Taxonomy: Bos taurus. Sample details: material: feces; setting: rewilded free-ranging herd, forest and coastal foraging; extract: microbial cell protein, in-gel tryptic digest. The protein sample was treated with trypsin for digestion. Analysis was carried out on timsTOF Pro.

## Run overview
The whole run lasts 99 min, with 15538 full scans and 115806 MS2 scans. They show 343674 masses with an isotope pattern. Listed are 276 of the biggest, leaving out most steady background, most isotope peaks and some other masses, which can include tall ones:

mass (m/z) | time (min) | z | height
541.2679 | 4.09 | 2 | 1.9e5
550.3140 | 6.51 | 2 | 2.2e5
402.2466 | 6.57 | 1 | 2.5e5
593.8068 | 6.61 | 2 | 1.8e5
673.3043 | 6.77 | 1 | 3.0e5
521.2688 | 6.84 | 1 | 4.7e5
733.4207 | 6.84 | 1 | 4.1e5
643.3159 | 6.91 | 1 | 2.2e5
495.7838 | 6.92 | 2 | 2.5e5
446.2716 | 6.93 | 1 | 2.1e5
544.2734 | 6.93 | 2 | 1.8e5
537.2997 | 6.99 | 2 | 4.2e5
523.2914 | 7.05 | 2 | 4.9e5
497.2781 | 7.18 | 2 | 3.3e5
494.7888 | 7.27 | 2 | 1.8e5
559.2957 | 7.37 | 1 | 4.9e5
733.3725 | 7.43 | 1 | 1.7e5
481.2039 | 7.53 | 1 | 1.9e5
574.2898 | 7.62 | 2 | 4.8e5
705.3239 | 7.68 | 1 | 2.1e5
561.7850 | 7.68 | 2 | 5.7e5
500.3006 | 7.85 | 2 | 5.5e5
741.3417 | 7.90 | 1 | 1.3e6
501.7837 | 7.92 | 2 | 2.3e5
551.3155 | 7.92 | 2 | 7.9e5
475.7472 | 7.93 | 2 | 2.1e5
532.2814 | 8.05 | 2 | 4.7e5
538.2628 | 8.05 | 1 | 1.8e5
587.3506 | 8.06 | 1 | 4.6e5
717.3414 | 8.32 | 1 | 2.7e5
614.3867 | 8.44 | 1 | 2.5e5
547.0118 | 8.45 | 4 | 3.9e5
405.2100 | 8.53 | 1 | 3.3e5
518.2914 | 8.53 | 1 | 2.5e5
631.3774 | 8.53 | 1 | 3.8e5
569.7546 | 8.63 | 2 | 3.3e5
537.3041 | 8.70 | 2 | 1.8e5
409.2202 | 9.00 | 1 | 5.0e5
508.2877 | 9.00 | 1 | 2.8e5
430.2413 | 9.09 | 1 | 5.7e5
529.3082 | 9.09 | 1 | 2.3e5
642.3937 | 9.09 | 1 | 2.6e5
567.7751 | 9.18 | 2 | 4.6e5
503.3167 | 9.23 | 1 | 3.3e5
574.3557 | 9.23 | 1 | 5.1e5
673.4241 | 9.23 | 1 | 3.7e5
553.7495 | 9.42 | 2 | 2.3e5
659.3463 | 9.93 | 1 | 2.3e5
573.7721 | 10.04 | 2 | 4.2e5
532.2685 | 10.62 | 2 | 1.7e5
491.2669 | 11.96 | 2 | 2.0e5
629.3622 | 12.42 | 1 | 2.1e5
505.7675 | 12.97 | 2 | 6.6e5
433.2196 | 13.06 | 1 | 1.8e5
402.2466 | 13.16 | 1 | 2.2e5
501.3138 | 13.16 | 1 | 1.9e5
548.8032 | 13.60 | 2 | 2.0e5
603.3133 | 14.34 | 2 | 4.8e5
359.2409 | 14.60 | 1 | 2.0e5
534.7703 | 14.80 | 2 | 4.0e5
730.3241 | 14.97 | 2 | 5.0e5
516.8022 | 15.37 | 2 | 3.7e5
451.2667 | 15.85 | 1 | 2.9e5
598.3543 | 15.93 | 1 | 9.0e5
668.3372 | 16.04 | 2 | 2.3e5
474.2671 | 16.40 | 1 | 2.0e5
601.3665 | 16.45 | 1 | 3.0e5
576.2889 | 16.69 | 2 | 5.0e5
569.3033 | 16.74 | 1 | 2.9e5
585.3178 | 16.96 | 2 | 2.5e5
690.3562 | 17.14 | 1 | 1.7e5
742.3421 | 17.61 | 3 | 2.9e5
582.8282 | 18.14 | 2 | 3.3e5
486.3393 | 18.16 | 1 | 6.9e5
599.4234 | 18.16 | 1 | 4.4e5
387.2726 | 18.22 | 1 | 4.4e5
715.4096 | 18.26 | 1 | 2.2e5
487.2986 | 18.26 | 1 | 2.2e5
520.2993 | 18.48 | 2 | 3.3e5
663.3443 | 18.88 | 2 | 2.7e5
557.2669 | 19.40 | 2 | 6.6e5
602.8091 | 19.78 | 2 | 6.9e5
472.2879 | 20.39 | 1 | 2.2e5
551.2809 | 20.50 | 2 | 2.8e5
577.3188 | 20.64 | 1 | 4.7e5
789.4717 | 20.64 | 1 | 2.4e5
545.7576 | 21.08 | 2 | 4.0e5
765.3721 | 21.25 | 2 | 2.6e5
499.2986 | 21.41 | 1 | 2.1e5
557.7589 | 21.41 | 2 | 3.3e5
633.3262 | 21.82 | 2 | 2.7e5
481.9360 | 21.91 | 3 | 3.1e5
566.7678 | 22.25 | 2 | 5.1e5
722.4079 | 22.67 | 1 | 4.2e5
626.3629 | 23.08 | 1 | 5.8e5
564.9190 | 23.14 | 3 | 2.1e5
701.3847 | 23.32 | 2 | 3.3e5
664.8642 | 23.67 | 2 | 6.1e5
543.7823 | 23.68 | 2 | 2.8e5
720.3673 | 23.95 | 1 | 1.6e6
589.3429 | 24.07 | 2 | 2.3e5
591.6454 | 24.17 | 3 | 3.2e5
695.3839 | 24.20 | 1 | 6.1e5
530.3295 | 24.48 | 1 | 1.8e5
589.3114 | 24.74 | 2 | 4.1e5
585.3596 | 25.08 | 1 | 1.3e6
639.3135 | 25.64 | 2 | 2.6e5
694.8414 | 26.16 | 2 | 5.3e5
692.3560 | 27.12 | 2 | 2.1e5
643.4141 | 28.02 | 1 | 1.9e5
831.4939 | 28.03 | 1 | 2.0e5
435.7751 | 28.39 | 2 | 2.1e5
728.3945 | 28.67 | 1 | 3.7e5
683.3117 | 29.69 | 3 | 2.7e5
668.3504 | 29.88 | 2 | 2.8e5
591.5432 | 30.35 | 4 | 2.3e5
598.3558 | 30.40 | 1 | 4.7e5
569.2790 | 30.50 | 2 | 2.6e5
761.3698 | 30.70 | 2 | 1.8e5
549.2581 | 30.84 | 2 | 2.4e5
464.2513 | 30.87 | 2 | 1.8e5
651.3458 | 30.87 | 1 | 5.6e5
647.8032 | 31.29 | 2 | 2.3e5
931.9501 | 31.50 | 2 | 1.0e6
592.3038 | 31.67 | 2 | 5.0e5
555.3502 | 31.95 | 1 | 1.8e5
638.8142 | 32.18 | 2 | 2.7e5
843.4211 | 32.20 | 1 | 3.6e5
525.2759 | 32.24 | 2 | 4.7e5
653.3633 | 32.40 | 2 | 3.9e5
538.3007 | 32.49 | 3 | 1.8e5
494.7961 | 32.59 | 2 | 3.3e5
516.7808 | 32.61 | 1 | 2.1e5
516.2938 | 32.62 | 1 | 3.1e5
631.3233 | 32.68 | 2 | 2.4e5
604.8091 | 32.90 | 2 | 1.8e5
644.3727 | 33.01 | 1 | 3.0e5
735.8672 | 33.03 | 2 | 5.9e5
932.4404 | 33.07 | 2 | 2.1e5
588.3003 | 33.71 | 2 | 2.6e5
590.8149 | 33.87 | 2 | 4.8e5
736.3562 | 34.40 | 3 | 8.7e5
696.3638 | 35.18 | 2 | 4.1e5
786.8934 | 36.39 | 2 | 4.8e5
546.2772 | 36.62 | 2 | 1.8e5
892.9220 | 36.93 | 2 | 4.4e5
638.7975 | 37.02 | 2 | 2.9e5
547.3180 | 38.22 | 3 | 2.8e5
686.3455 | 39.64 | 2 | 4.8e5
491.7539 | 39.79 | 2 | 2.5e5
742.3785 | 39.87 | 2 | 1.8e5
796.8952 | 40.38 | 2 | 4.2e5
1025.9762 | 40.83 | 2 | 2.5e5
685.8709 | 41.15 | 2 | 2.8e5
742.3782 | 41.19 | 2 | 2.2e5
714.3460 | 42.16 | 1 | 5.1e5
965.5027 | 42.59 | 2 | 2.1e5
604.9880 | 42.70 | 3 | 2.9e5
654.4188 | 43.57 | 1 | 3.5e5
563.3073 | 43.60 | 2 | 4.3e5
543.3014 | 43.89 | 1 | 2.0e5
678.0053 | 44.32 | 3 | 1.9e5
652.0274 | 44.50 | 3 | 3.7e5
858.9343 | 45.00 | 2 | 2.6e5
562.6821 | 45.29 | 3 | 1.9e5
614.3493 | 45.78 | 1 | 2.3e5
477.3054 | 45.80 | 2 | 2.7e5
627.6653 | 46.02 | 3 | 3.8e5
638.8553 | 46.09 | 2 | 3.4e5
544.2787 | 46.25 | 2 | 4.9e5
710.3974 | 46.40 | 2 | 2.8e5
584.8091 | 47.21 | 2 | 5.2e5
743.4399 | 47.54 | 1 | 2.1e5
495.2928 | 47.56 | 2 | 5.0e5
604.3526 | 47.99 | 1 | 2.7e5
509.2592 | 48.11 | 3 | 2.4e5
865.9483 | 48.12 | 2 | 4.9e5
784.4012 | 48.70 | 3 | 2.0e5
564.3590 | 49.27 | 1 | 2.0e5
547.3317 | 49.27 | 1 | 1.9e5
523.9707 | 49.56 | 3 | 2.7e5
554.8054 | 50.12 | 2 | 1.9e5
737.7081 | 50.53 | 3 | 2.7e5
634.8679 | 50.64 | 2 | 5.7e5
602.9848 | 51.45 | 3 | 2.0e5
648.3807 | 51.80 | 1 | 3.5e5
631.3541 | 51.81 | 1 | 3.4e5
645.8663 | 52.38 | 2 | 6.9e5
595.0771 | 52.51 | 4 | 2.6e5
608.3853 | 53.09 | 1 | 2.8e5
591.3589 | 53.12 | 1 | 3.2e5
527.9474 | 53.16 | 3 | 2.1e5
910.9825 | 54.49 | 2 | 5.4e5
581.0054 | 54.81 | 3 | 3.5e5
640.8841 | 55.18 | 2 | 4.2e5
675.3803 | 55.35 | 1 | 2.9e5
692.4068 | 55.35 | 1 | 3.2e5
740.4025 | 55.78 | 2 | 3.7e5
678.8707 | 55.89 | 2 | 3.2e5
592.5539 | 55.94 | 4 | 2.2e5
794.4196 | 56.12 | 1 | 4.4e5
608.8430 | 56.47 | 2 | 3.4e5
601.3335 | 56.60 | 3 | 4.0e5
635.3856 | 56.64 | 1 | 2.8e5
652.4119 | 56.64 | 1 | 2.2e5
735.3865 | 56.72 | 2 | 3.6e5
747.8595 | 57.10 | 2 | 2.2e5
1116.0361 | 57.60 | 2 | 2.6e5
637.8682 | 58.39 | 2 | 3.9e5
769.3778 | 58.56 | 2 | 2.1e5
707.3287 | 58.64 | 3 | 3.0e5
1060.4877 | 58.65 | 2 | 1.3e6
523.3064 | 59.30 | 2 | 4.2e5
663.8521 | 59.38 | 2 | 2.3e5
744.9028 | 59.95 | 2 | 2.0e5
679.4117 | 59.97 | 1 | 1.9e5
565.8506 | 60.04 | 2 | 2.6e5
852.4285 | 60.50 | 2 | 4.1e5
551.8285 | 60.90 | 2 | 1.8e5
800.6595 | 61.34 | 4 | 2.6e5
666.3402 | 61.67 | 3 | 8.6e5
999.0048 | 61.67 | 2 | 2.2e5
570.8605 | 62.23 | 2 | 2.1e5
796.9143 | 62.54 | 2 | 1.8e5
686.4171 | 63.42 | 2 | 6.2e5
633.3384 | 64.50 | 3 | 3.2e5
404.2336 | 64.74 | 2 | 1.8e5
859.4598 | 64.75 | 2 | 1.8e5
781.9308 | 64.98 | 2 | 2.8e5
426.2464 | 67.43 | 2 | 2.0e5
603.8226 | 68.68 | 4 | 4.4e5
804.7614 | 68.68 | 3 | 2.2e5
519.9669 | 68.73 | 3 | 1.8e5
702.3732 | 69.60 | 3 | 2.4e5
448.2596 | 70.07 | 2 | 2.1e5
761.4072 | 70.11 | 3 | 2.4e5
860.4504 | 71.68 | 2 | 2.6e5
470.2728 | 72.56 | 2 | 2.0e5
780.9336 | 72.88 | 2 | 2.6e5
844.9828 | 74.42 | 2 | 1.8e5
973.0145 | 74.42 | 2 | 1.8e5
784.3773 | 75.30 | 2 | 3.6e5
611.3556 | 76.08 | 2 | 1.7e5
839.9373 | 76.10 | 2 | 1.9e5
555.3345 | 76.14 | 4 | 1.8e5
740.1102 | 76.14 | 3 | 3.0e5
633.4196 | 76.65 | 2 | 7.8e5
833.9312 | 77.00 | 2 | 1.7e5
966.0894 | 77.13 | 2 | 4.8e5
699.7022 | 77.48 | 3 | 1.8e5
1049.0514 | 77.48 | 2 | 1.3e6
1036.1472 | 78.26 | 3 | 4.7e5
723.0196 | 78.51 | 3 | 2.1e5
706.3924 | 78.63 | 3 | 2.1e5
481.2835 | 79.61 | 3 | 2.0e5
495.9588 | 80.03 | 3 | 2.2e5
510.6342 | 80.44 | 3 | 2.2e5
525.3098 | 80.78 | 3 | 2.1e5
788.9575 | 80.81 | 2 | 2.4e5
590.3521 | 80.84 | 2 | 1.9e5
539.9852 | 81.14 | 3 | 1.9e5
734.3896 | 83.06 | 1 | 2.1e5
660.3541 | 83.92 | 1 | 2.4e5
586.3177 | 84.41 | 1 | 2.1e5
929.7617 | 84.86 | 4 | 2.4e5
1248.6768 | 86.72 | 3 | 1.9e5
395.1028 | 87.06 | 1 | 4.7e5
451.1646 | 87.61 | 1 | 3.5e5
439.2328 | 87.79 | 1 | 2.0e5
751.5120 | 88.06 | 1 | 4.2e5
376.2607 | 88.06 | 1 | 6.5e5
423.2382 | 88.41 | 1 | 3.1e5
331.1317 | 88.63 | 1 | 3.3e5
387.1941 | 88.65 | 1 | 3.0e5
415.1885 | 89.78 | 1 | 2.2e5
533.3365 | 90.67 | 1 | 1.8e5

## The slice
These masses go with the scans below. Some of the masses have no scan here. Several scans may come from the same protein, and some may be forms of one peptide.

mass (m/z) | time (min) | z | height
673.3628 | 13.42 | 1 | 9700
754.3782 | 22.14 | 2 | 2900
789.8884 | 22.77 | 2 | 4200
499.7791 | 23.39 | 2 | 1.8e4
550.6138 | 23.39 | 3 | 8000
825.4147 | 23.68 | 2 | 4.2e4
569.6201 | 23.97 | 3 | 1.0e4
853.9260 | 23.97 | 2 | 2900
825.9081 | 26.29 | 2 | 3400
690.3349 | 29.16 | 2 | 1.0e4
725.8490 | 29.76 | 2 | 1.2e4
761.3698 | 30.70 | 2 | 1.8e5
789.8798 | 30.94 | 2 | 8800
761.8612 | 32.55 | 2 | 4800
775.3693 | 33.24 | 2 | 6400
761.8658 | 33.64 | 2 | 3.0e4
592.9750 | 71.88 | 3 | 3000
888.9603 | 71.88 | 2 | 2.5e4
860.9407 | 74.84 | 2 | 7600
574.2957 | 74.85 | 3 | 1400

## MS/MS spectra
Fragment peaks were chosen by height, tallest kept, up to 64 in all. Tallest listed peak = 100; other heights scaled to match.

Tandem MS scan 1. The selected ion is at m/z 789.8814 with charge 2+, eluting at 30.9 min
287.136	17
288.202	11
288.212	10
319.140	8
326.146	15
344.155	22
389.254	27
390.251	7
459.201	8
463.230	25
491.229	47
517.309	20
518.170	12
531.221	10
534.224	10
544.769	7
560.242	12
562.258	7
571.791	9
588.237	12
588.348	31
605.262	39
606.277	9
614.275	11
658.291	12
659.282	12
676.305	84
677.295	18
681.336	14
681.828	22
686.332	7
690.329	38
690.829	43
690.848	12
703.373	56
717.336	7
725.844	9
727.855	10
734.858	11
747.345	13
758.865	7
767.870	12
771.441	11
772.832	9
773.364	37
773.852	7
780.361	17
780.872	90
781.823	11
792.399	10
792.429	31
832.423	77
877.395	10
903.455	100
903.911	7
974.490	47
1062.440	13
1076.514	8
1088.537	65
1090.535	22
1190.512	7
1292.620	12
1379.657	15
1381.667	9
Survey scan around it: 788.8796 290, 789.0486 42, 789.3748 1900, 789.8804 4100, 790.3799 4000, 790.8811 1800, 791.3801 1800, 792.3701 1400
Marked peaks: 288.202 y2 +LR | 389.254 y3 +T | 517.309 y4 +Q | 588.348 y5 +A | 703.373 y6 +D | 832.423 y7 +E | 903.455 y8 +A | 974.490 y9 +A | 1088.537 y10 +N | 544.769 y10 2+ | 1292.620 y12 +GF | 1379.657 y13 +S | 690.329 y13 2+ | 725.844 y14 2+ +A | 287.136 b3 +(cam)-AAS | 344.155 b4 +G | 491.229 b5 +F | 605.262 b6 +N | 676.305 b7 +A | 747.345 b8 +A | 1062.440 b11 +EDA | 1190.512 b12 +Q | 681.336 y13-H2O 2+ | 681.828 y13-NH3 2+ | 717.336 y14-NH3 2+ | 326.146 b4-H2O | 588.237 b6-NH3 | 658.291 b7-H2O | 659.282 b7-NH3 | 463.230 a5 | 780.872 p-H2O 2+ | 319.140 internal GFN | 690.829 y13 2+ isotope
Candidates:
  (cam)-AASGFNAAEDAQTLR - 85%
Source protein: Annexin A4 (ANXA4, P13214)

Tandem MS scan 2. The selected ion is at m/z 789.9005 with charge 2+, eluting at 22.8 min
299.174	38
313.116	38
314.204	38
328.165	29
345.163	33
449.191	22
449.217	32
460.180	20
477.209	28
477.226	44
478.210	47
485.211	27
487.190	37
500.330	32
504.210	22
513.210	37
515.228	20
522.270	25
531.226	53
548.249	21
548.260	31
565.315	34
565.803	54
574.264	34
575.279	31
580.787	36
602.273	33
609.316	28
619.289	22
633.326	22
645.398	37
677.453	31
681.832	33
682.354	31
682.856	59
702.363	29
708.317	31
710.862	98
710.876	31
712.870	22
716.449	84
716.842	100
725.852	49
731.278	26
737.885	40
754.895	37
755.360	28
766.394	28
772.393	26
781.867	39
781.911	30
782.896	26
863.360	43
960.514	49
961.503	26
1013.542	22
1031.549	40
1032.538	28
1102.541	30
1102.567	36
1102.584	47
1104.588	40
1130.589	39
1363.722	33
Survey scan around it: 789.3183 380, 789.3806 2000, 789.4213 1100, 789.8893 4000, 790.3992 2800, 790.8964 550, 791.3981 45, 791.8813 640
Marked peaks: 645.398 y5 | 716.449 y6 +A | 960.514 y8 +ED | 1031.549 y9 +A | 1102.584 y10 +A | 1363.722 y12 +FN | 682.354 y12 2+ | 710.862 y13 2+ +G | 477.209 b5 | 548.249 b6 +A | 619.289 b7 +A | 863.360 b9 +ED | 716.842 b14 2+ | 1013.542 y9-H2O | 345.163 b4-H2O | 460.180 b5-NH3 | 531.226 b6-NH3 | 708.317 b14-NH3 2+ | 449.217 a5
Candidates:
  ASGFNAAEDAQTLRK - 99%
Source protein: Annexin A4 (ANXA4, P13214)

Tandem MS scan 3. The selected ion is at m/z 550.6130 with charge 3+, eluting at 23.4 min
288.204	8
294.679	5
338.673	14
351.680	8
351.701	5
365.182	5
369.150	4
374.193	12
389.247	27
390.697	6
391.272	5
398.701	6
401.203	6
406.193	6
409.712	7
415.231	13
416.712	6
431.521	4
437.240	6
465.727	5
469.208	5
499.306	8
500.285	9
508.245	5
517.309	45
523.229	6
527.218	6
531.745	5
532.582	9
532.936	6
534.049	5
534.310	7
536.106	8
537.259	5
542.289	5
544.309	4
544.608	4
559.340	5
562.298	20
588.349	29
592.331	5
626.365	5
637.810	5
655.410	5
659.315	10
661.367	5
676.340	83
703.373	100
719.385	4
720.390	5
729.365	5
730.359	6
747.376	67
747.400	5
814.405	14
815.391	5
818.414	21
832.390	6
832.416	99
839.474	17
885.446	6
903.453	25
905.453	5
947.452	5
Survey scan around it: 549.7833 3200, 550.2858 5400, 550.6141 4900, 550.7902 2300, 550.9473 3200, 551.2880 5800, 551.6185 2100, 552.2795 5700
Compared with scan 1, this peptide measures about 71.07 Da heavier. Shared peaks include that scan's y2, y3, y4, y5, y6, y7 and y8. Moved by the same mass: that scan's b4 to 415.231 (b5 here), b5 to 562.298 (b6 here), b6 to 676.340 (b7 here), b7 to 747.376 (b8 here), b8 to 818.414 (b9 here).
Marked peaks: 288.204 y2 +LR | 389.247 y3 +T | 517.309 y4 +Q | 588.349 y5 +A | 294.679 y5 2+ | 703.373 y6 +D | 832.416 y7 +E | 416.712 y7 2+ | 903.453 y8 +A | 415.231 b5 | 562.298 b6 +F | 676.340 b7 +N | 338.673 b7 2+ | 747.376 b8 +A | 374.193 b8 2+ | 818.414 b9 +A | 409.712 b9 2+ | 947.452 b10 +E | 531.745 b11 2+ +D | 500.285 y4-NH3 | 814.405 y7-H2O | 815.391 y7-NH3 | 885.446 y8-H2O | 637.810 y12-H2O 2+ | 659.315 b7-NH3 | 729.365 b8-H2O | 730.359 b8-NH3 | 365.182 b8-H2O 2+ | 401.203 b9-NH3 2+ | 523.229 b11-NH3 2+ | 719.385 a8 | 544.608 p-H2O 3+
Candidates:
  KAASGFNAAEDAQTLR - 99%
Source protein: Annexin A4 (ANXA4, P13214)

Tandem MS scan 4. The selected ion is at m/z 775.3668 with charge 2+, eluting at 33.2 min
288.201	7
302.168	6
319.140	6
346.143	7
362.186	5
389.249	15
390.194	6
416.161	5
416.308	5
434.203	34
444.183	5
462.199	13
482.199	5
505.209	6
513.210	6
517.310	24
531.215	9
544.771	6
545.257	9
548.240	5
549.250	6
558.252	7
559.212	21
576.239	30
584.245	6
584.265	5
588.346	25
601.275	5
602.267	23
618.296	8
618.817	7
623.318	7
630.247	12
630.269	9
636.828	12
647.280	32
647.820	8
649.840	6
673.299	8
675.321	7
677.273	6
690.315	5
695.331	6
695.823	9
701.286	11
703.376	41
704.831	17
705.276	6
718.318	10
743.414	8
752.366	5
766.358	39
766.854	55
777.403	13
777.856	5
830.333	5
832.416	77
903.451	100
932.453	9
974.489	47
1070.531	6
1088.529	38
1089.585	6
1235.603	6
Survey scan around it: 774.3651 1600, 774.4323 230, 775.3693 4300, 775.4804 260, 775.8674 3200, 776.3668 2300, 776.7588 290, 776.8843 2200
Compared with scan 1, the neutral mass is about 29.03 Da lighter. The peaks in common include that scan's y4, y5, y6, y7, y8, y9, y10 and y10 2+. Moved by the same mass: that scan's b5 to 462.199, b6 to 576.239, b7 to 647.280, b8 to 718.318.
Marked peaks: 288.201 y2 +LR | 389.249 y3 +T | 517.310 y4 +Q | 588.346 y5 +A | 703.376 y6 +D | 832.416 y7 +E | 903.451 y8 +A | 974.489 y9 +A | 1088.529 y10 +N | 544.771 y10 2+ | 1235.603 y11 +F | 618.296 y11 2+ | 462.199 b5 | 576.239 b6 +N | 647.280 b7 +A | 718.318 b8 +A | 1070.531 y10-H2O | 695.331 y13-H2O 2+ | 695.823 y13-NH3 2+ | 444.183 b5-H2O | 559.212 b6-NH3 | 630.247 b7-NH3 | 701.286 b8-NH3 | 830.333 b9-NH3 | 434.203 a5 | 766.358 p-H2O 2+ | 766.854 p-NH3 2+ | 319.140 internal GFN
Candidates:
  AAS(fo)GFNAAEDAQTLR - 85%
Source protein: Annexin A4 (ANXA4, P13214)

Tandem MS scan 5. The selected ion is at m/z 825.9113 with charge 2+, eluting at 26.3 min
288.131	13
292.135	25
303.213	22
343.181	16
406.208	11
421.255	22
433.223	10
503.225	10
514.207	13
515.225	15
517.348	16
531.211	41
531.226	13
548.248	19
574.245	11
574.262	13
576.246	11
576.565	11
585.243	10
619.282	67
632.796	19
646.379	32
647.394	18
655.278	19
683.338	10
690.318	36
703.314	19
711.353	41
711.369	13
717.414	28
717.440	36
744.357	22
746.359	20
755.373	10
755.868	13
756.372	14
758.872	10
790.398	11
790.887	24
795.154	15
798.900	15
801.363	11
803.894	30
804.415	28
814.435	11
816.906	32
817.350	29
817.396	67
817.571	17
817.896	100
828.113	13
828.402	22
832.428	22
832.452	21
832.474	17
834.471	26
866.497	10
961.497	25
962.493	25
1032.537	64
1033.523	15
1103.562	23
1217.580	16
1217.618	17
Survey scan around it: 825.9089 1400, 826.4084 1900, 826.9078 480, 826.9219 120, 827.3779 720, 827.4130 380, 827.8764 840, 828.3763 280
Compared with scan 2, this peptide measures about 72.02 Da heavier. Moved by the same mass: scan 2's y5 to 717.414 (y6 here), y8 to 1032.537 (y9 here), y9 to 1103.562 (y10 here).
Marked peaks: 303.213 y2 +RK | 517.348 y4 +TL | 646.379 y5 +Q(deam) | 717.414 y6 +A | 832.452 y7 +D | 961.497 y8 +E | 1032.537 y9 +A | 1103.562 y10 +A | 1217.618 y11 +N | 711.353 y13 2+ +GF | 790.398 y15 2+ +AS | 548.248 b6 | 619.282 b7 +A | 690.318 b8 +A | 814.435 y7-H2O | 746.359 y14-NH3 2+ | 531.226 b6-NH3 | 801.363 b9-H2O | 816.906 p-H2O 2+ | 817.396 p-NH3 2+ | 817.896 p-NH3 2+ isotope | 962.493 y8 isotope
Candidates:
  AASGFNAAEDAQ(deam)TLRK - 98%
Source protein: Annexin A4 (ANXA4, P13214)

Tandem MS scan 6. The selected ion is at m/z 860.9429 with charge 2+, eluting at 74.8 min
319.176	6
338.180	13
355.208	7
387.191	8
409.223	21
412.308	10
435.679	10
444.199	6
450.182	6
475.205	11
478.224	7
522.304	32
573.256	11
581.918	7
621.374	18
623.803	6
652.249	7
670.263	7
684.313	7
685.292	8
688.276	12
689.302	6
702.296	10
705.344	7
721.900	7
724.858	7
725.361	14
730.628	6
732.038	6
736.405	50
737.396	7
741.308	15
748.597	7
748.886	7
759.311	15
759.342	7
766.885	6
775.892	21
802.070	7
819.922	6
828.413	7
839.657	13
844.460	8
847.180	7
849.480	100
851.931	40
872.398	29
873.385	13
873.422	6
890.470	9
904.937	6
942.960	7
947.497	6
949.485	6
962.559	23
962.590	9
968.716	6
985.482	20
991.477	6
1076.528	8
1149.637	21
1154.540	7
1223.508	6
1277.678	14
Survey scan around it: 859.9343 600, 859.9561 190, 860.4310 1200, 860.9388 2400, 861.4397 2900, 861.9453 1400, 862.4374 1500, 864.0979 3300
Marked peaks: 338.180 y2 +YR | 409.223 y3 +A | 522.304 y4 +L | 621.374 y5 +V | 736.405 y6 +N(deam) | 849.480 y7 +I | 962.559 y8 +I | 1277.678 y11 +EDA | 775.892 y14 2+ +GTD | 573.256 b6 | 688.276 b7 +D | 759.311 b8 +A | 872.398 b9 +I | 985.482 b10 +I | 766.885 y14-H2O 2+ | 670.263 b7-H2O | 741.308 b8-H2O | 851.931 p-H2O 2+
Candidates:
  GLGTDEDAIIN(deam)VLAYR - 99%
Source protein: Annexin A4 (ANXA4, P13214)

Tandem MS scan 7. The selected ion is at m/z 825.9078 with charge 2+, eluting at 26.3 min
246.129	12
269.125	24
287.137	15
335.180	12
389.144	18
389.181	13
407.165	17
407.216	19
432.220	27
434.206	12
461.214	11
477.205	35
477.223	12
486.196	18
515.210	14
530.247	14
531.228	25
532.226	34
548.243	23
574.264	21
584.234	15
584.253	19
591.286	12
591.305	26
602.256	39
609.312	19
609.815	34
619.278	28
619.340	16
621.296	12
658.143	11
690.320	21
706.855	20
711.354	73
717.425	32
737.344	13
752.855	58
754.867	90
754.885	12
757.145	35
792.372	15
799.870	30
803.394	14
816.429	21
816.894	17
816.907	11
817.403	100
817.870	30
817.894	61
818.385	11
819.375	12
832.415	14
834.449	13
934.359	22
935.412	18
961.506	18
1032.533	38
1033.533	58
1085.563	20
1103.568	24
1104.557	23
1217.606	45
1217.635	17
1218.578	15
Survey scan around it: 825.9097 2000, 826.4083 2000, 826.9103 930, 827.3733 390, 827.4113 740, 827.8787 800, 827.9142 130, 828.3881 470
The same precursor as scan 5 and at about the same time. The peaks in common include that scan's b7, b8, y6, y8, y9, y10, y11 and y13 2+.
Marked peaks: 717.425 y6 | 961.506 y8 +ED | 1032.533 y9 +A | 1103.568 y10 +A | 1217.606 y11 +N | 609.312 y11 2+ | 711.354 y13 2+ +GF | 754.867 y14 2+ +S | 287.137 b4 | 434.206 b5 +F | 548.243 b6 +N | 619.278 b7 +A | 690.320 b8 +A | 819.375 b9 +E | 752.855 b15 2+ | 1085.563 y10-H2O | 269.125 b4-H2O | 531.228 b6-NH3 | 602.256 b7-NH3 | 591.286 a7 | 816.907 p-H2O 2+ | 817.403 p-NH3 2+
Candidates:
  AASGFNAAEDAQ(deam)TLRK - 95%
Source protein: Annexin A4 (ANXA4, P13214)

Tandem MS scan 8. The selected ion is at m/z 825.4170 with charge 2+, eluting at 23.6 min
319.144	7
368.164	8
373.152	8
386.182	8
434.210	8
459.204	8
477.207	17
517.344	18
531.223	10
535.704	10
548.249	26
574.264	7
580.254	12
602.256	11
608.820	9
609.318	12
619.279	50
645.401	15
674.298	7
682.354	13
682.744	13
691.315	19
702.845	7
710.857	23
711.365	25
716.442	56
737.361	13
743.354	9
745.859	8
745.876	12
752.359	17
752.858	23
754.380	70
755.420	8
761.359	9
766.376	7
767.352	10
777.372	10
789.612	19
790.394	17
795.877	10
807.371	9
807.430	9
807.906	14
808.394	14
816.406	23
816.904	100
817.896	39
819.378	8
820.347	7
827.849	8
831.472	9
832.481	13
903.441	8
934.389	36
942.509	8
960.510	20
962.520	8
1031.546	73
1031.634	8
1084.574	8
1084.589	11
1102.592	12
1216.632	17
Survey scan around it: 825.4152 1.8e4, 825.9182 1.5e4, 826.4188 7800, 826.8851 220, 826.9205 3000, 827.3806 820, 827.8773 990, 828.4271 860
Against scan 7, this peptide measures about 0.98 Da lighter. The peaks in common include that scan's b5, b6, b7 and b9. Shifted by that mass, divided by the ion's charge: scan 7's b15 2+ to 752.359, y6 to 716.442, y8 to 960.510, y9 to 1031.546, y10 to 1102.592.
Marked peaks: 517.344 y4 | 645.401 y5 +Q | 716.442 y6 +A | 831.472 y7 +D | 960.510 y8 +E | 1031.546 y9 +A | 1102.592 y10 +A | 1216.632 y11 +N | 608.820 y11 2+ | 682.354 y12 2+ +F | 710.857 y13 2+ +G | 754.380 y14 2+ +S | 434.210 b5 | 548.249 b6 +N | 619.279 b7 +A | 819.378 b9 +AE | 934.389 b10 +D | 752.359 b15 2+ | 942.509 y8-H2O | 1084.574 y10-H2O | 745.859 y14-NH3 2+ | 531.223 b6-NH3 | 602.256 b7-NH3 | 743.354 b15-H2O 2+ | 816.406 p-H2O 2+ | 816.904 p-NH3 2+ | 609.318 y11 2+ isotope | 711.365 y13 2+ isotope | 752.858 b15 2+ isotope
Candidates:
  AASGFNAAEDAQTLRK - 99%
Source protein: Annexin A4 (ANXA4, P13214)

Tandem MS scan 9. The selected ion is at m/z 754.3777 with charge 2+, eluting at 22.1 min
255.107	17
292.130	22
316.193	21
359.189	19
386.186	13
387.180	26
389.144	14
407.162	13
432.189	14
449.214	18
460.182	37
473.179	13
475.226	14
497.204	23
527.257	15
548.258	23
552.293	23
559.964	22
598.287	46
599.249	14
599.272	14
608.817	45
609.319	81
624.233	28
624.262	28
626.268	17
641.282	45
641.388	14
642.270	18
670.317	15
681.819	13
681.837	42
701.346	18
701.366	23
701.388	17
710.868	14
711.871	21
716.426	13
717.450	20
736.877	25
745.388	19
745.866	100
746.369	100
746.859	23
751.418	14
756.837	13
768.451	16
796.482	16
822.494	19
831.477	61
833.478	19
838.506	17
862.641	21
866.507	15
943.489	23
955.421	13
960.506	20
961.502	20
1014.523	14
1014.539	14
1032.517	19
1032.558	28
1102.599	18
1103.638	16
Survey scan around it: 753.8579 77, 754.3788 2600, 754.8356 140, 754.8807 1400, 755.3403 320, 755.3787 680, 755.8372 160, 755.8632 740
Compared with scan 2, this peptide measures about 71.05 Da lighter. Recurring here: scan 2's y8, y10 and y13 2+.
Marked peaks: 831.477 y7 | 960.506 y8 +E | 1102.599 y10 +AA | 608.817 y11 2+ +N | 710.868 y13 2+ +GF | 292.130 b3 +SGF | 943.489 y8-NH3 | 1014.523 y9-NH3 | 389.144 b4-NH3 | 460.182 b5-NH3 | 745.388 p-H2O 2+ | 745.866 p-NH3 2+ | 746.369 p-NH3 2+ isotope | 961.502 y8 isotope
Candidates:
  SGFNAAEDAQTLRK - 55%
Source protein: Annexin A4 (ANXA4, P13214), if the peptide is right

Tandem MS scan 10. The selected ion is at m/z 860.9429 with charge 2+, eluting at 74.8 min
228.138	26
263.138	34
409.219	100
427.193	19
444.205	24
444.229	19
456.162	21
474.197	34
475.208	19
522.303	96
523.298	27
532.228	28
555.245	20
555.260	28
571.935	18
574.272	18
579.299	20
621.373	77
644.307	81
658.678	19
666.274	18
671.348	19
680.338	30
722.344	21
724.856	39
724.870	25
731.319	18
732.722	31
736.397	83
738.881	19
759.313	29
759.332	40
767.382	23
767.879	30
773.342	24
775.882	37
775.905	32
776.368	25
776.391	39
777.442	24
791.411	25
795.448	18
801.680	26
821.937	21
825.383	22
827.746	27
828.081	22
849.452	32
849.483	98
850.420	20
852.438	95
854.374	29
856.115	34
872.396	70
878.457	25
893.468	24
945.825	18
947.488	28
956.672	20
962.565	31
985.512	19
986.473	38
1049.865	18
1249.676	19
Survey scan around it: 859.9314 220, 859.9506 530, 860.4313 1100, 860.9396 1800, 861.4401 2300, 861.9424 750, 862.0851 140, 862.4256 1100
The same precursor as scan 6 and at about the same time. The peaks in common include that scan's b9, y3, y4, y5, y6, y7, y8 and y14 2+.
Marked peaks: 409.219 y3 +AYR | 522.303 y4 +L | 621.373 y5 +V | 736.397 y6 +N(deam) | 849.483 y7 +I | 962.565 y8 +I | 775.882 y14 2+ | 444.205 b5 | 759.313 b8 +EDA | 872.396 b9 +I | 767.382 y14-NH3 2+ | 555.245 b6-H2O | 731.319 a8 | 852.438 p-NH3 2+ | 767.879 y14-NH3 2+ isotope | 776.391 y14 2+ isotope
Candidates:
  GLGTDEDAIIN(deam)VLAYR - 99%
Source protein: Annexin A4 (ANXA4, P13214)

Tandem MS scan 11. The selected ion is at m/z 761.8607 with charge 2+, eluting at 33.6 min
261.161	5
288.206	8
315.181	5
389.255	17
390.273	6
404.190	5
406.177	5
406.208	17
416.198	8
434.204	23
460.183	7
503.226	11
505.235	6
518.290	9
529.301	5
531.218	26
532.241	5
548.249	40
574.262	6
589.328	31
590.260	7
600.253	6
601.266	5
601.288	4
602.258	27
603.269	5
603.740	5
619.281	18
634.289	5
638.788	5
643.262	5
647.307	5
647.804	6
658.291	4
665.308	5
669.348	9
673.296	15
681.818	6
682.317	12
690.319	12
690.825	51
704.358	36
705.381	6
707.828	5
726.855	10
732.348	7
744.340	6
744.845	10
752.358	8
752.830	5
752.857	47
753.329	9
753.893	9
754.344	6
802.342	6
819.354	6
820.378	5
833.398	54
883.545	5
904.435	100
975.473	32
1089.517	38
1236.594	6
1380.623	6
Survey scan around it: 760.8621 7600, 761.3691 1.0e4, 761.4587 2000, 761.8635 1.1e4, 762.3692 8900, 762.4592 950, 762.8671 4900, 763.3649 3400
Against scan 7, this peptide measures about 128.09 Da lighter. Shared peaks include that scan's b5, b6, b7 and b8. Moved by the same mass: that scan's y6 to 589.328 (y5 here), y8 to 833.398 (y7 here), y9 to 904.435 (y8 here), y10 to 975.473 (y9 here), y11 to 1089.517 (y10 here).
Marked peaks: 288.206 y2 +LR | 389.255 y3 +T | 518.290 y4 +Q(deam) | 589.328 y5 +A | 704.358 y6 +D | 833.398 y7 +E | 904.435 y8 +A | 975.473 y9 +A | 1089.517 y10 +N | 1236.594 y11 +F | 647.307 y12 2+ +G | 1380.623 y13 +S | 690.825 y13 2+ | 434.204 b5 | 548.249 b6 +N | 619.281 b7 +A | 690.319 b8 +A | 819.354 b9 +E | 638.788 y12-NH3 2+ | 681.818 y13-H2O 2+ | 682.317 y13-NH3 2+ | 416.198 b5-H2O | 531.218 b6-NH3 | 601.266 b7-H2O | 602.258 b7-NH3 | 673.296 b8-NH3 | 802.342 b9-NH3 | 406.208 a5 | 752.857 p-H2O 2+ | 404.190 internal FNAA | 647.804 y12 2+ isotope
Candidates:
  AASGFNAAEDAQ(deam)TLR - 99%
Source protein: Annexin A4 (ANXA4, P13214)

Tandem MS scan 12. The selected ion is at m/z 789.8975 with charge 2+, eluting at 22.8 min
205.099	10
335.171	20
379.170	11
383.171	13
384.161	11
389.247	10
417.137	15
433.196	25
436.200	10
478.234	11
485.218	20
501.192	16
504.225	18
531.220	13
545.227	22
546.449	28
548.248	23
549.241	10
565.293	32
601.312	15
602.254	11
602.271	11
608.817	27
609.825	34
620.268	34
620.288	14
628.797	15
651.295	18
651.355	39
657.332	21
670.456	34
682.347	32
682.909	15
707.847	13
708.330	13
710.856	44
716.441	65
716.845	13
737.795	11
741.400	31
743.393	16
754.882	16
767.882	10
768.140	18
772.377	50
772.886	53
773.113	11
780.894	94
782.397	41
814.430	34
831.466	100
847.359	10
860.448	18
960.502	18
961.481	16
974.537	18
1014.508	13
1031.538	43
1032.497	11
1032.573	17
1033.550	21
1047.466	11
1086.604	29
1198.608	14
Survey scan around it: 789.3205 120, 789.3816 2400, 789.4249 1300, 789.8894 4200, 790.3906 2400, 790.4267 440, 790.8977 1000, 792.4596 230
The same precursor as scan 2 and at about the same time. The peaks in common include scan 2's b6, b14 2+, y6, y8, y9, y12 2+ and y13 2+.
Marked peaks: 716.441 y6 | 831.466 y7 +D | 960.502 y8 +E | 1031.538 y9 +A | 608.817 y11 2+ +NA | 682.347 y12 2+ +F | 710.856 y13 2+ +G | 548.248 b6 | 716.845 b14 2+ | 814.430 y7-NH3 | 1014.508 y9-NH3 | 1198.608 y11-H2O | 531.220 b6-NH3 | 602.254 b7-NH3 | 707.847 b14-H2O 2+ | 708.330 b14-NH3 2+ | 780.894 p-H2O 2+
Candidates:
  ASGFNAAEDAQTLRK - 99%
Source protein: Annexin A4 (ANXA4, P13214)

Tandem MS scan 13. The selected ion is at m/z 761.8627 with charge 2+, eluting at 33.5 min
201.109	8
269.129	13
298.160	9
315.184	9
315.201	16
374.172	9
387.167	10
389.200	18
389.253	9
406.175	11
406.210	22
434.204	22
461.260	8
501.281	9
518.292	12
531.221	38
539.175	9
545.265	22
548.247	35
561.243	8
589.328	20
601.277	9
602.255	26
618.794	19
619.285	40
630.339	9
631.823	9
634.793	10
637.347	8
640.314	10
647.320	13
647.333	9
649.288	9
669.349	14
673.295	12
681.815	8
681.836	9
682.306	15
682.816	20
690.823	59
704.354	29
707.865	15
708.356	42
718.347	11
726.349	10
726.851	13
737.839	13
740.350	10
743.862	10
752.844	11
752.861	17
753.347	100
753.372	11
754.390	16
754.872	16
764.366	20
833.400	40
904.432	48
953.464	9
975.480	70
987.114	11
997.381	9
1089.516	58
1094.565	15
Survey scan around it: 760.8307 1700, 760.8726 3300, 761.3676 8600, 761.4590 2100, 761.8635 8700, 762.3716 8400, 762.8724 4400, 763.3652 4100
Same precursor as scan 11 and at about the same time. Recurring here: that scan's y5, y6, y7, y8, y9, y10, y12 2+ and y13 2+.
Marked peaks: 389.253 y3 +TLR | 518.292 y4 +Q(deam) | 589.328 y5 +A | 704.354 y6 +D | 833.400 y7 +E | 904.432 y8 +A | 975.480 y9 +A | 1089.516 y10 +N | 545.265 y10 2+ | 618.794 y11 2+ +F | 647.320 y12 2+ +G | 690.823 y13 2+ +S | 726.349 y14 2+ +A | 434.204 b5 | 548.247 b6 +N | 619.285 b7 +A | 681.815 y13-H2O 2+ | 682.306 y13-NH3 2+ | 269.129 b4-H2O | 531.221 b6-NH3 | 601.277 b7-H2O | 602.255 b7-NH3 | 673.295 b8-NH3 | 406.210 a5 | 752.861 p-H2O 2+ | 753.347 p-NH3 2+ | 406.175 internal SGFN | 726.851 y14 2+ isotope
Candidates:
  AASGFNAAEDAQ(deam)TLR - 99%
Source protein: Annexin A4 (ANXA4, P13214)

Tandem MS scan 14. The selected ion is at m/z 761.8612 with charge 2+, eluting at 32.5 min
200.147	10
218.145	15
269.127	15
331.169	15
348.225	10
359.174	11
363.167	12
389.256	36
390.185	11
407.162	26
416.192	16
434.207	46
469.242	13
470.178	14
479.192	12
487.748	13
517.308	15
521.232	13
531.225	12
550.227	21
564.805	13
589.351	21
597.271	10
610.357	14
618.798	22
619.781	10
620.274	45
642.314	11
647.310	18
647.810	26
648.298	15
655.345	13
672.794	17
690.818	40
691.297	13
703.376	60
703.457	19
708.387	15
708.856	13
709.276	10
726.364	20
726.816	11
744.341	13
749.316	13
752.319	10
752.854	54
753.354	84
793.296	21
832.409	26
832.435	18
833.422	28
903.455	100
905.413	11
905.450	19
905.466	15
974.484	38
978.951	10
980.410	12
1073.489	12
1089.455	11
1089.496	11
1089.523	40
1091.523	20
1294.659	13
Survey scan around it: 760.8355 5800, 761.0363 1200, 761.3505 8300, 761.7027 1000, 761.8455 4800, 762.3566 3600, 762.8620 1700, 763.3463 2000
Same precursor as scan 11. A modification may sit on another residue here, which would move the fragments between the two sites. Recurring here: that scan's b5, y3, y10, y12 2+ and y13 2+.
Marked peaks: 389.256 y3 +TLR | 517.308 y4 +Q | 703.376 y6 +DA | 832.409 y7 +E | 903.455 y8 +A | 974.484 y9 +A | 487.748 y9 2+ | 1089.523 y10 +N(deam) | 618.798 y11 2+ +F | 647.310 y12 2+ +G | 690.818 y13 2+ +S | 434.207 b5 | 620.274 b7 +N(deam)A | 691.297 b8 +A | 269.127 b4-H2O | 416.192 b5-H2O | 531.225 b6-H2O | 752.854 p-H2O 2+ | 753.354 p-NH3 2+ | 363.167 internal ASGF | 647.810 y12 2+ isotope
Candidates:
  AASGFN(deam)AAEDAQTLR - 99%
Source protein: Annexin A4 (ANXA4, P13214)

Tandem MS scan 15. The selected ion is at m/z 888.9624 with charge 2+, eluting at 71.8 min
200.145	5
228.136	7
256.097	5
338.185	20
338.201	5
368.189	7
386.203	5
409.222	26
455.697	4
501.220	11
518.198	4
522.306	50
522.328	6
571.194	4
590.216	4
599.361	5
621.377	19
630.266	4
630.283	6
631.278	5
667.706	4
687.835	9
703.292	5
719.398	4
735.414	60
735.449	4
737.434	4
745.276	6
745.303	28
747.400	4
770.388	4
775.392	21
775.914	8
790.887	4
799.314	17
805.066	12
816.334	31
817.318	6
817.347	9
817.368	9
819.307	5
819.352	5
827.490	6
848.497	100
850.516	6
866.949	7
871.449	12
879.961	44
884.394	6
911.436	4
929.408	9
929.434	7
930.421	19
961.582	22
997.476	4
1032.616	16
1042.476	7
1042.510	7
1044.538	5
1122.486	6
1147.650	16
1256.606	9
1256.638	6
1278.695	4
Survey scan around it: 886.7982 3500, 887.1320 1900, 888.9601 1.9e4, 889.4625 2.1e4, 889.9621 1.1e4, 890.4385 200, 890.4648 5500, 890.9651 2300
Against scan 6, this peptide measures about 56.04 Da heavier. The peaks in common include scan 6's y2, y3, y4 and y5.
Marked peaks: 338.185 y2 +YR | 409.222 y3 +A | 522.306 y4 +L | 621.377 y5 +V | 735.414 y6 +N | 848.497 y7 +I | 961.582 y8 +I | 1032.616 y9 +A | 1147.650 y10 +D | 775.392 y14 2+ | 228.136 b2 +(cam)-GL | 386.203 b4 +GT | 630.266 b6 +DE | 745.303 b7 +D | 816.334 b8 +A | 929.434 b9 +I | 1042.510 b10 +I | 687.835 y12-NH3 2+ | 368.189 b4-H2O | 879.961 p-H2O 2+
Candidates:
  (cam)-GLGTDEDAIINVLAYR - 70%
Source protein: Annexin A4 (ANXA4, P13214), if the peptide is right

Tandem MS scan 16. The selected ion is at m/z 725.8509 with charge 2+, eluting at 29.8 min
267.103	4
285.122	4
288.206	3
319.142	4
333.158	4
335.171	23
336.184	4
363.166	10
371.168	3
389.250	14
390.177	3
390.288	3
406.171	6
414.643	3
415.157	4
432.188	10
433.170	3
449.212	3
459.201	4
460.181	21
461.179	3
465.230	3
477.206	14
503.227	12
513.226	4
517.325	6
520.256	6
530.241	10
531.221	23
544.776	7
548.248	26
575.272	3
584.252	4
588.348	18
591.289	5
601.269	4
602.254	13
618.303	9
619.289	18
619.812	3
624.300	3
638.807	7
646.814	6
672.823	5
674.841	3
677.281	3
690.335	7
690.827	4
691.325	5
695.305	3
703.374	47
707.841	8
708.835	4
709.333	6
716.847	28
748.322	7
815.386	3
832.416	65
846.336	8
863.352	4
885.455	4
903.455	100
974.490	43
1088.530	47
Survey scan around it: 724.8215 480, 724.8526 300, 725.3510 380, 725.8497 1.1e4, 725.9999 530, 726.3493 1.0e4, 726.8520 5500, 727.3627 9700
Against scan 12, the neutral mass is about 128.09 Da lighter. Recurring here: that scan's b6. Shifted by that mass, divided by the ion's charge: scan 12's y6 to 588.348 (y5 here), y7 to 703.374 (y6 here), y8 to 832.416 (y7 here), y9 to 903.455 (y8 here), y11 2+ to 544.776 (y10 2+ here).
Marked peaks: 288.206 y2 +LR | 389.250 y3 +T | 588.348 y5 +AQ | 703.374 y6 +D | 832.416 y7 +E | 903.455 y8 +A | 974.490 y9 +A | 1088.530 y10 +N | 544.776 y10 2+ | 618.303 y11 2+ +F | 646.814 y12 2+ +G | 690.335 y13 2+ +S | 363.166 b4 | 477.206 b5 +N | 548.248 b6 +A | 619.289 b7 +A | 748.322 b8 +E | 863.352 b9 +D | 815.386 y7-NH3 | 885.455 y8-H2O | 459.201 b5-H2O | 460.181 b5-NH3 | 530.241 b6-H2O | 531.221 b6-NH3 | 601.269 b7-H2O | 602.254 b7-NH3 | 846.336 b9-NH3 | 335.171 a4 | 449.212 a5 | 591.289 a7 | 716.847 p-H2O 2+ | 319.142 internal GFN | 333.158 internal FNA | 390.177 internal GFNA | 406.171 internal SGFN
Candidates:
  ASGFNAAEDAQTLR - 99%
Source protein: Annexin A4 (ANXA4, P13214)

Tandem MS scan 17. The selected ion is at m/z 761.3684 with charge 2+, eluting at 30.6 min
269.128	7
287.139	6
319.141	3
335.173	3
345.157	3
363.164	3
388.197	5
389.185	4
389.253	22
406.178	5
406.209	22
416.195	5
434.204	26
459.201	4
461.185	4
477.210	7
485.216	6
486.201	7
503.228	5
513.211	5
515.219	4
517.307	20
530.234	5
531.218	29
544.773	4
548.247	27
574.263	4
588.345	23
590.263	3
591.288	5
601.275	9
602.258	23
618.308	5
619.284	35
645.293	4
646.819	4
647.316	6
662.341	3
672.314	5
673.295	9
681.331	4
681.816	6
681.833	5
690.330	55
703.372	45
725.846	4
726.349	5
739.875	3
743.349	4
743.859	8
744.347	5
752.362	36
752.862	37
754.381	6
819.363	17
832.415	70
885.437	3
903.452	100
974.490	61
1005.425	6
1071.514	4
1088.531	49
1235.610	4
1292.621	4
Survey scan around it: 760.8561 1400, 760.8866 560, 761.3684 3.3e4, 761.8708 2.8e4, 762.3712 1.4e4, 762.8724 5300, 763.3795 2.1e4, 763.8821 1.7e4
Relative to scan 11, this peptide measures about 0.98 Da lighter. The peaks in common include scan 11's b5, b6, b7, b8, b9 and y3. Moved by the same mass: scan 11's y4 to 517.307, y5 to 588.345, y6 to 703.372, y7 to 832.415, y8 to 903.452.
Marked peaks: 389.253 y3 +TLR | 517.307 y4 +Q | 588.345 y5 +A | 703.372 y6 +D | 832.415 y7 +E | 903.452 y8 +A | 974.490 y9 +A | 1088.531 y10 +N | 544.773 y10 2+ | 1235.610 y11 +F | 618.308 y11 2+ | 1292.621 y12 +G | 646.819 y12 2+ | 725.846 y14 2+ +AS | 287.139 b4 | 434.204 b5 +F | 548.247 b6 +N | 619.284 b7 +A | 690.330 b8 +A | 819.363 b9 +E | 1005.425 b11 +DA | 885.437 y8-H2O | 1071.514 y10-NH3 | 681.331 y13-H2O 2+ | 681.816 y13-NH3 2+ | 269.128 b4-H2O | 416.195 b5-H2O | 530.234 b6-H2O | 531.218 b6-NH3 | 601.275 b7-H2O | 602.258 b7-NH3 | 672.314 b8-H2O | 673.295 b8-NH3 | 406.209 a5 | 591.288 a7 | 752.362 p-H2O 2+ | 752.862 p-NH3 2+ | 319.141 internal GFN | 363.164 internal ASGF | 647.316 y12 2+ isotope | 681.833 y13-H2O 2+ isotope | 726.349 y14 2+ isotope
Candidates:
  AASGFNAAEDAQTLR - 99%
Source protein: Annexin A4 (ANXA4, P13214)

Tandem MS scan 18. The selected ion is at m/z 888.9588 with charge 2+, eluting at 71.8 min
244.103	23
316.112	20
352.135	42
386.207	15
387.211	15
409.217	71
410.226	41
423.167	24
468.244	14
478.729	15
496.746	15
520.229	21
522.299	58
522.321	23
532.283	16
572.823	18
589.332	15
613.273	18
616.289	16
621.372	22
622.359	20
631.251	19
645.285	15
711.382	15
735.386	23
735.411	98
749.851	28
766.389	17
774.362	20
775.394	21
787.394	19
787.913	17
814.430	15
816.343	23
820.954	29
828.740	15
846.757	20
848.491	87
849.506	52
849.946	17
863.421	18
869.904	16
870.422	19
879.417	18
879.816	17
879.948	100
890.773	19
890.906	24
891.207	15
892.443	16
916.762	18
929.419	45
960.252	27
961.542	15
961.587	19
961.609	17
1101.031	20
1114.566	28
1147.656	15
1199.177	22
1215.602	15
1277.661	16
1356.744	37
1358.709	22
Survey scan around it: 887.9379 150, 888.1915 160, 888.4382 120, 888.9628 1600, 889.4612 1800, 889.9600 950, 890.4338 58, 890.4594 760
Relative to scan 6, the neutral mass is about 56.03 Da heavier. The peaks in common include that scan's y3, y4 and y5.
Marked peaks: 409.217 y3 +AYR | 522.299 y4 +L | 621.372 y5 +V | 735.411 y6 +N | 848.491 y7 +I | 961.587 y8 +I | 1147.656 y10 +DA | 775.394 y14 2+ | 386.207 b4 | 816.343 b8 | 929.419 b9 +I | 766.389 y14-H2O 2+ | 879.948 p-H2O 2+ | 316.112 internal EDA
Candidates:
  (cam)-GLGTDEDAIINVLAYR - 70%
Source protein: Annexin A4 (ANXA4, P13214), if the peptide is right

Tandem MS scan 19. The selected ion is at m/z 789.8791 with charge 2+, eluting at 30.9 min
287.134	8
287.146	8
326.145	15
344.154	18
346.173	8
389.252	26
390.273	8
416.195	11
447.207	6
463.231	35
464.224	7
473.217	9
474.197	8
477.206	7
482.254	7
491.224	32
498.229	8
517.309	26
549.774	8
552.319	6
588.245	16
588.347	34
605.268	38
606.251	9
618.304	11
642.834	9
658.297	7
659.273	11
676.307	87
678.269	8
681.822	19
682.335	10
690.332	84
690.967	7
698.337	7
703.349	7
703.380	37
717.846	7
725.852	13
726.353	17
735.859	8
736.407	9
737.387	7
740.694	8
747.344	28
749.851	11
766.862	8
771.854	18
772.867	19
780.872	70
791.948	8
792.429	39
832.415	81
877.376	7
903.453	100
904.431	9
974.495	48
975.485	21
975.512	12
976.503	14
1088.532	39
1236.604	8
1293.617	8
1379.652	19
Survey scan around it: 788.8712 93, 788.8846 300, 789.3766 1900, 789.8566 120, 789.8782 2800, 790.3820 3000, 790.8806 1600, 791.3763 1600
Same precursor as scan 1 and at about the same time. The peaks in common include that scan's y6, y7, y8, y9, y10, y13, y13 2+ and y14 2+.
Marked peaks: 389.252 y3 +TLR | 517.309 y4 +Q | 588.347 y5 +A | 703.380 y6 +D | 832.415 y7 +E | 903.453 y8 +A | 974.495 y9 +A | 1088.532 y10 +N | 618.304 y11 2+ +F | 1379.652 y13 +SG | 690.332 y13 2+ | 725.852 y14 2+ +A | 287.134 b3 +(cam)-AAS | 344.154 b4 +G | 491.224 b5 +F | 605.268 b6 +N | 676.307 b7 +A | 747.344 b8 +A | 681.822 y13-NH3 2+ | 326.145 b4-H2O | 473.217 b5-H2O | 588.245 b6-NH3 | 658.297 b7-H2O | 659.273 b7-NH3 | 463.231 a5 | 780.872 p-H2O 2+ | 726.353 y14 2+ isotope
Candidates:
  (cam)-AASGFNAAEDAQTLR - 60%
Source protein: Annexin A4 (ANXA4, P13214), if the peptide is right

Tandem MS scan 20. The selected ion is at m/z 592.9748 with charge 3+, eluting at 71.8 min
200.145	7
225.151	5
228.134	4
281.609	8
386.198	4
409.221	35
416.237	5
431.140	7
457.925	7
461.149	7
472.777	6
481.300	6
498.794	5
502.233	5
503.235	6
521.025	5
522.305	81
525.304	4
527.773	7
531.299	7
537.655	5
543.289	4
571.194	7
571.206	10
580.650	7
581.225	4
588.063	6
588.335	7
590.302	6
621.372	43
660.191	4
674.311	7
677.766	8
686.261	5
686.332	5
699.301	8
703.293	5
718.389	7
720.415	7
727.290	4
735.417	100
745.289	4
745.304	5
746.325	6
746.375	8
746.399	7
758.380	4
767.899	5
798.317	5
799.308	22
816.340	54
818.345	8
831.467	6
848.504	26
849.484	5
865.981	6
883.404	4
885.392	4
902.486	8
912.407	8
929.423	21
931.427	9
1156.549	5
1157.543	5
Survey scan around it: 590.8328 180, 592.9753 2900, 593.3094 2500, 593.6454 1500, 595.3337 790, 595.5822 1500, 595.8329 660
Marked peaks: 409.221 y3 +AYR | 522.305 y4 +L | 621.372 y5 +V | 735.417 y6 +N | 848.504 y7 +I | 481.300 y8 2+ +I | 228.134 b2 +(cam)-GL | 386.198 b4 +GT | 745.304 b7 +DED | 816.340 b8 +A | 929.423 b9 +I | 1156.549 b11 +IN | 718.389 y6-NH3 | 831.467 y7-NH3 | 416.237 y7-NH3 2+ | 472.777 y8-NH3 2+ | 727.290 b7-H2O | 798.317 b8-H2O | 431.140 internal DEDA | 461.149 internal TDED | 1157.543 b11 isotope
Candidates:
  (cam)-GLGTDEDAIINVLAYR - 45%
Source protein: Annexin A4 (ANXA4, P13214), if the peptide is right

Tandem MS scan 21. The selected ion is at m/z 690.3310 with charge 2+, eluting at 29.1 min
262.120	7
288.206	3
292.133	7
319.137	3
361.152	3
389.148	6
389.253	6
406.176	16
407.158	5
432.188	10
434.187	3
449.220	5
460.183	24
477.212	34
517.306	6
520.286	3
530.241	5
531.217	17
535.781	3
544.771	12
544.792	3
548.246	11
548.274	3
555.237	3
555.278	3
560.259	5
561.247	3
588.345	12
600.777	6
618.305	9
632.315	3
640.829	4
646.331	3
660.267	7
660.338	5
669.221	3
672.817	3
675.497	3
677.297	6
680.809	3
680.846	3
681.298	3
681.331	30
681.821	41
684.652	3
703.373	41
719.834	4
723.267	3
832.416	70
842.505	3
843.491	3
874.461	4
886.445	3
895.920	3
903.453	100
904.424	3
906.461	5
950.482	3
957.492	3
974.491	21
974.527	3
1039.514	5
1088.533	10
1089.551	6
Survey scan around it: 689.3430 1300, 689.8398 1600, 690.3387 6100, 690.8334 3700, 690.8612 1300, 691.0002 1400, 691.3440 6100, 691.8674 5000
Relative to scan 16, this peptide measures about 71.04 Da lighter. The peaks in common include that scan's y5, y6, y7, y8, y9, y10, y10 2+ and y11 2+. Moved by the same mass: scan 16's b4 to 292.133 (b3 here), b5 to 406.176 (b4 here), b6 to 477.212 (b5 here), b7 to 548.246 (b6 here), b8 to 677.297 (b7 here).
Marked peaks: 288.206 y2 +LR | 389.253 y3 +T | 517.306 y4 +Q | 588.345 y5 +A | 703.373 y6 +D | 832.416 y7 +E | 903.453 y8 +A | 974.491 y9 +A | 1088.533 y10 +N | 544.771 y10 2+ | 618.305 y11 2+ +F | 292.133 b3 +SGF | 406.176 b4 +N | 477.212 b5 +A | 548.246 b6 +A | 677.297 b7 +E | 389.148 b4-NH3 | 460.183 b5-NH3 | 530.241 b6-H2O | 531.217 b6-NH3 | 660.267 b7-NH3 | 681.331 p-H2O 2+ | 681.821 p-NH3 2+ | 262.120 internal FN
Candidates:
  SGFNAAEDAQTLR - 99%
Source protein: Annexin A4 (ANXA4, P13214)

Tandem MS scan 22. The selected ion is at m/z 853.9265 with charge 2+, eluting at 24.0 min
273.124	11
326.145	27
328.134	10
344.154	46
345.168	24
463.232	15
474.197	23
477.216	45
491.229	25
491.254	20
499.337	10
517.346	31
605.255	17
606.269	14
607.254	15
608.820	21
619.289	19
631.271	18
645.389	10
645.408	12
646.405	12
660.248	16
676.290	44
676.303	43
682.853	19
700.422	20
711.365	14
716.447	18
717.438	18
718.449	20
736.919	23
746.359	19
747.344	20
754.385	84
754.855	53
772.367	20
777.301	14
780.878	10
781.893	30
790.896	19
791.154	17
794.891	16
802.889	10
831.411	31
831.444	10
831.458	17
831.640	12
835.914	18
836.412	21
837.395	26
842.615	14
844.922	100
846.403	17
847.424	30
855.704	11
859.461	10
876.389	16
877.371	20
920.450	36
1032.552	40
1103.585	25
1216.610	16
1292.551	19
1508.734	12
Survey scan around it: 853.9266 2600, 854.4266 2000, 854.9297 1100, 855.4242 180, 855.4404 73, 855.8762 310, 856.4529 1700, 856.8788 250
Against scan 8, this peptide measures about 57.02 Da heavier. Recurring here: that scan's y4, y5, y6, y7, y11, y11 2+ and y14 2+. Moved by the same mass, divided by the ion's charge: scan 8's b5 to 491.229, b7 to 676.303, b9 to 876.389, b15 2+ to 780.878.
Marked peaks: 517.346 y4 | 645.408 y5 +Q | 716.447 y6 +A | 831.458 y7 +D | 1216.610 y11 | 608.820 y11 2+ | 754.385 y14 2+ +SGF | 344.154 b4 | 491.229 b5 +F | 676.303 b7 +NA | 747.344 b8 +A | 876.389 b9 +E | 780.878 b15 2+ | 499.337 y4-H2O | 326.145 b4-H2O | 772.367 b15-NH3 2+ | 463.232 a5 | 844.922 p-H2O 2+
Candidates:
  (cam)-AASGFNAAEDAQTLRK - 75%
Source protein: Annexin A4 (ANXA4, P13214), if the peptide is right

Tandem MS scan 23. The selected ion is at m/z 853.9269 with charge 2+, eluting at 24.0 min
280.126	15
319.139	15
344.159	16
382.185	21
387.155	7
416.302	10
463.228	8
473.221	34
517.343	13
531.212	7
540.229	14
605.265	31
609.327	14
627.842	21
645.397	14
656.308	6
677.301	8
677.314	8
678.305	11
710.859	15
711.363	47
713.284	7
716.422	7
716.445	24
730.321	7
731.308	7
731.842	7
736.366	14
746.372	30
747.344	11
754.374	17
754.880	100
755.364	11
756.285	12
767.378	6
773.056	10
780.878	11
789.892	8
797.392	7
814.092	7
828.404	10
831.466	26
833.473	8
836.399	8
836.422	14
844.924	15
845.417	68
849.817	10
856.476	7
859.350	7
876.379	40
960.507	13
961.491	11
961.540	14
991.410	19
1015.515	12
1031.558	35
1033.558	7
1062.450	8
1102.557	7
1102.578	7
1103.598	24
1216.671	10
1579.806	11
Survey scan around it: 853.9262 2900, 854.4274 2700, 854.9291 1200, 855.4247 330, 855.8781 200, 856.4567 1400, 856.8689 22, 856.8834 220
Compared with scan 8, the neutral mass is about 57.02 Da heavier. Shared peaks include that scan's y5, y6, y7, y8, y9, y10, y13 2+ and y14 2+. Moved by the same mass, divided by the ion's charge: scan 8's b6 to 605.265, b9 to 876.379, b10 to 991.410, b15 2+ to 780.878.
Marked peaks: 416.302 y3 +LRK | 517.343 y4 +T | 645.397 y5 +Q | 716.445 y6 +A | 831.466 y7 +D | 960.507 y8 +E | 1031.558 y9 +A | 1102.578 y10 +A | 710.859 y13 2+ +GFN | 754.374 y14 2+ +S | 789.892 y15 2+ +A | 344.159 b4 | 605.265 b6 +FN | 747.344 b8 +AA | 876.379 b9 +E | 991.410 b10 +D | 1062.450 b11 +A | 780.878 b15 2+ | 473.221 b5-H2O | 730.321 b8-NH3 | 859.350 b9-NH3 | 844.924 p-H2O 2+ | 845.417 p-NH3 2+ | 319.139 internal GFN
Candidates:
  (cam)-AASGFNAAEDAQTLRK - 90%
Source protein: Annexin A4 (ANXA4, P13214)

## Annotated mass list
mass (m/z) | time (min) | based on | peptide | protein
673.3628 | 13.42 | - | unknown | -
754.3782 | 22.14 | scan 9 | SGFNAAEDAQTLRK (uncertain) | ANXA4, if the peptide is right
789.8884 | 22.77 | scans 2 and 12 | ASGFNAAEDAQTLRK | ANXA4
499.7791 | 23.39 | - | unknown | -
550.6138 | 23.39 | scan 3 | KAASGFNAAEDAQTLR | ANXA4
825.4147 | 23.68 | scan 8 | AASGFNAAEDAQTLRK | ANXA4
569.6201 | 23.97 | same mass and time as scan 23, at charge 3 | (cam)-AASGFNAAEDAQTLRK | ANXA4
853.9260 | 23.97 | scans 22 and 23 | (cam)-AASGFNAAEDAQTLRK | ANXA4
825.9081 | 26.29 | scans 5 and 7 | AASGFNAAEDAQ(deam)TLRK | ANXA4
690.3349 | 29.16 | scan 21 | SGFNAAEDAQTLR | ANXA4
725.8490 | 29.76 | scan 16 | ASGFNAAEDAQTLR | ANXA4
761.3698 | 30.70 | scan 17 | AASGFNAAEDAQTLR | ANXA4
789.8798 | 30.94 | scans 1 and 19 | (cam)-AASGFNAAEDAQTLR | ANXA4
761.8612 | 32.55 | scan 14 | AASGFN(deam)AAEDAQTLR | ANXA4
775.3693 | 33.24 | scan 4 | AAS(fo)GFNAAEDAQTLR | ANXA4
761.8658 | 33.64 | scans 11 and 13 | AASGFNAAEDAQ(deam)TLR | ANXA4
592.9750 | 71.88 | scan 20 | (cam)-GLGTDEDAIINVLAYR (only a guess) | ANXA4, if the peptide is right
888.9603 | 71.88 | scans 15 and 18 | (cam)-GLGTDEDAIINVLAYR (uncertain) | ANXA4, if the peptide is right
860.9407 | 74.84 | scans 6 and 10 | GLGTDEDAIIN(deam)VLAYR | ANXA4
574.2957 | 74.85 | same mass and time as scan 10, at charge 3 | GLGTDEDAIIN(deam)VLAYR | ANXA4

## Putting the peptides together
- Scans 1, 2, 3, 4, 5, 6, 7, 8, 10, 11, 12, 13, 14, 16, 17, 21 and 23: 7 peptides of Annexin A4 (ANXA4, P13214). These scans cover residues 9-25 and 29-44 of its 319 residues. Scans 9, 15, 18, 19, 20 and 22 may belong here too.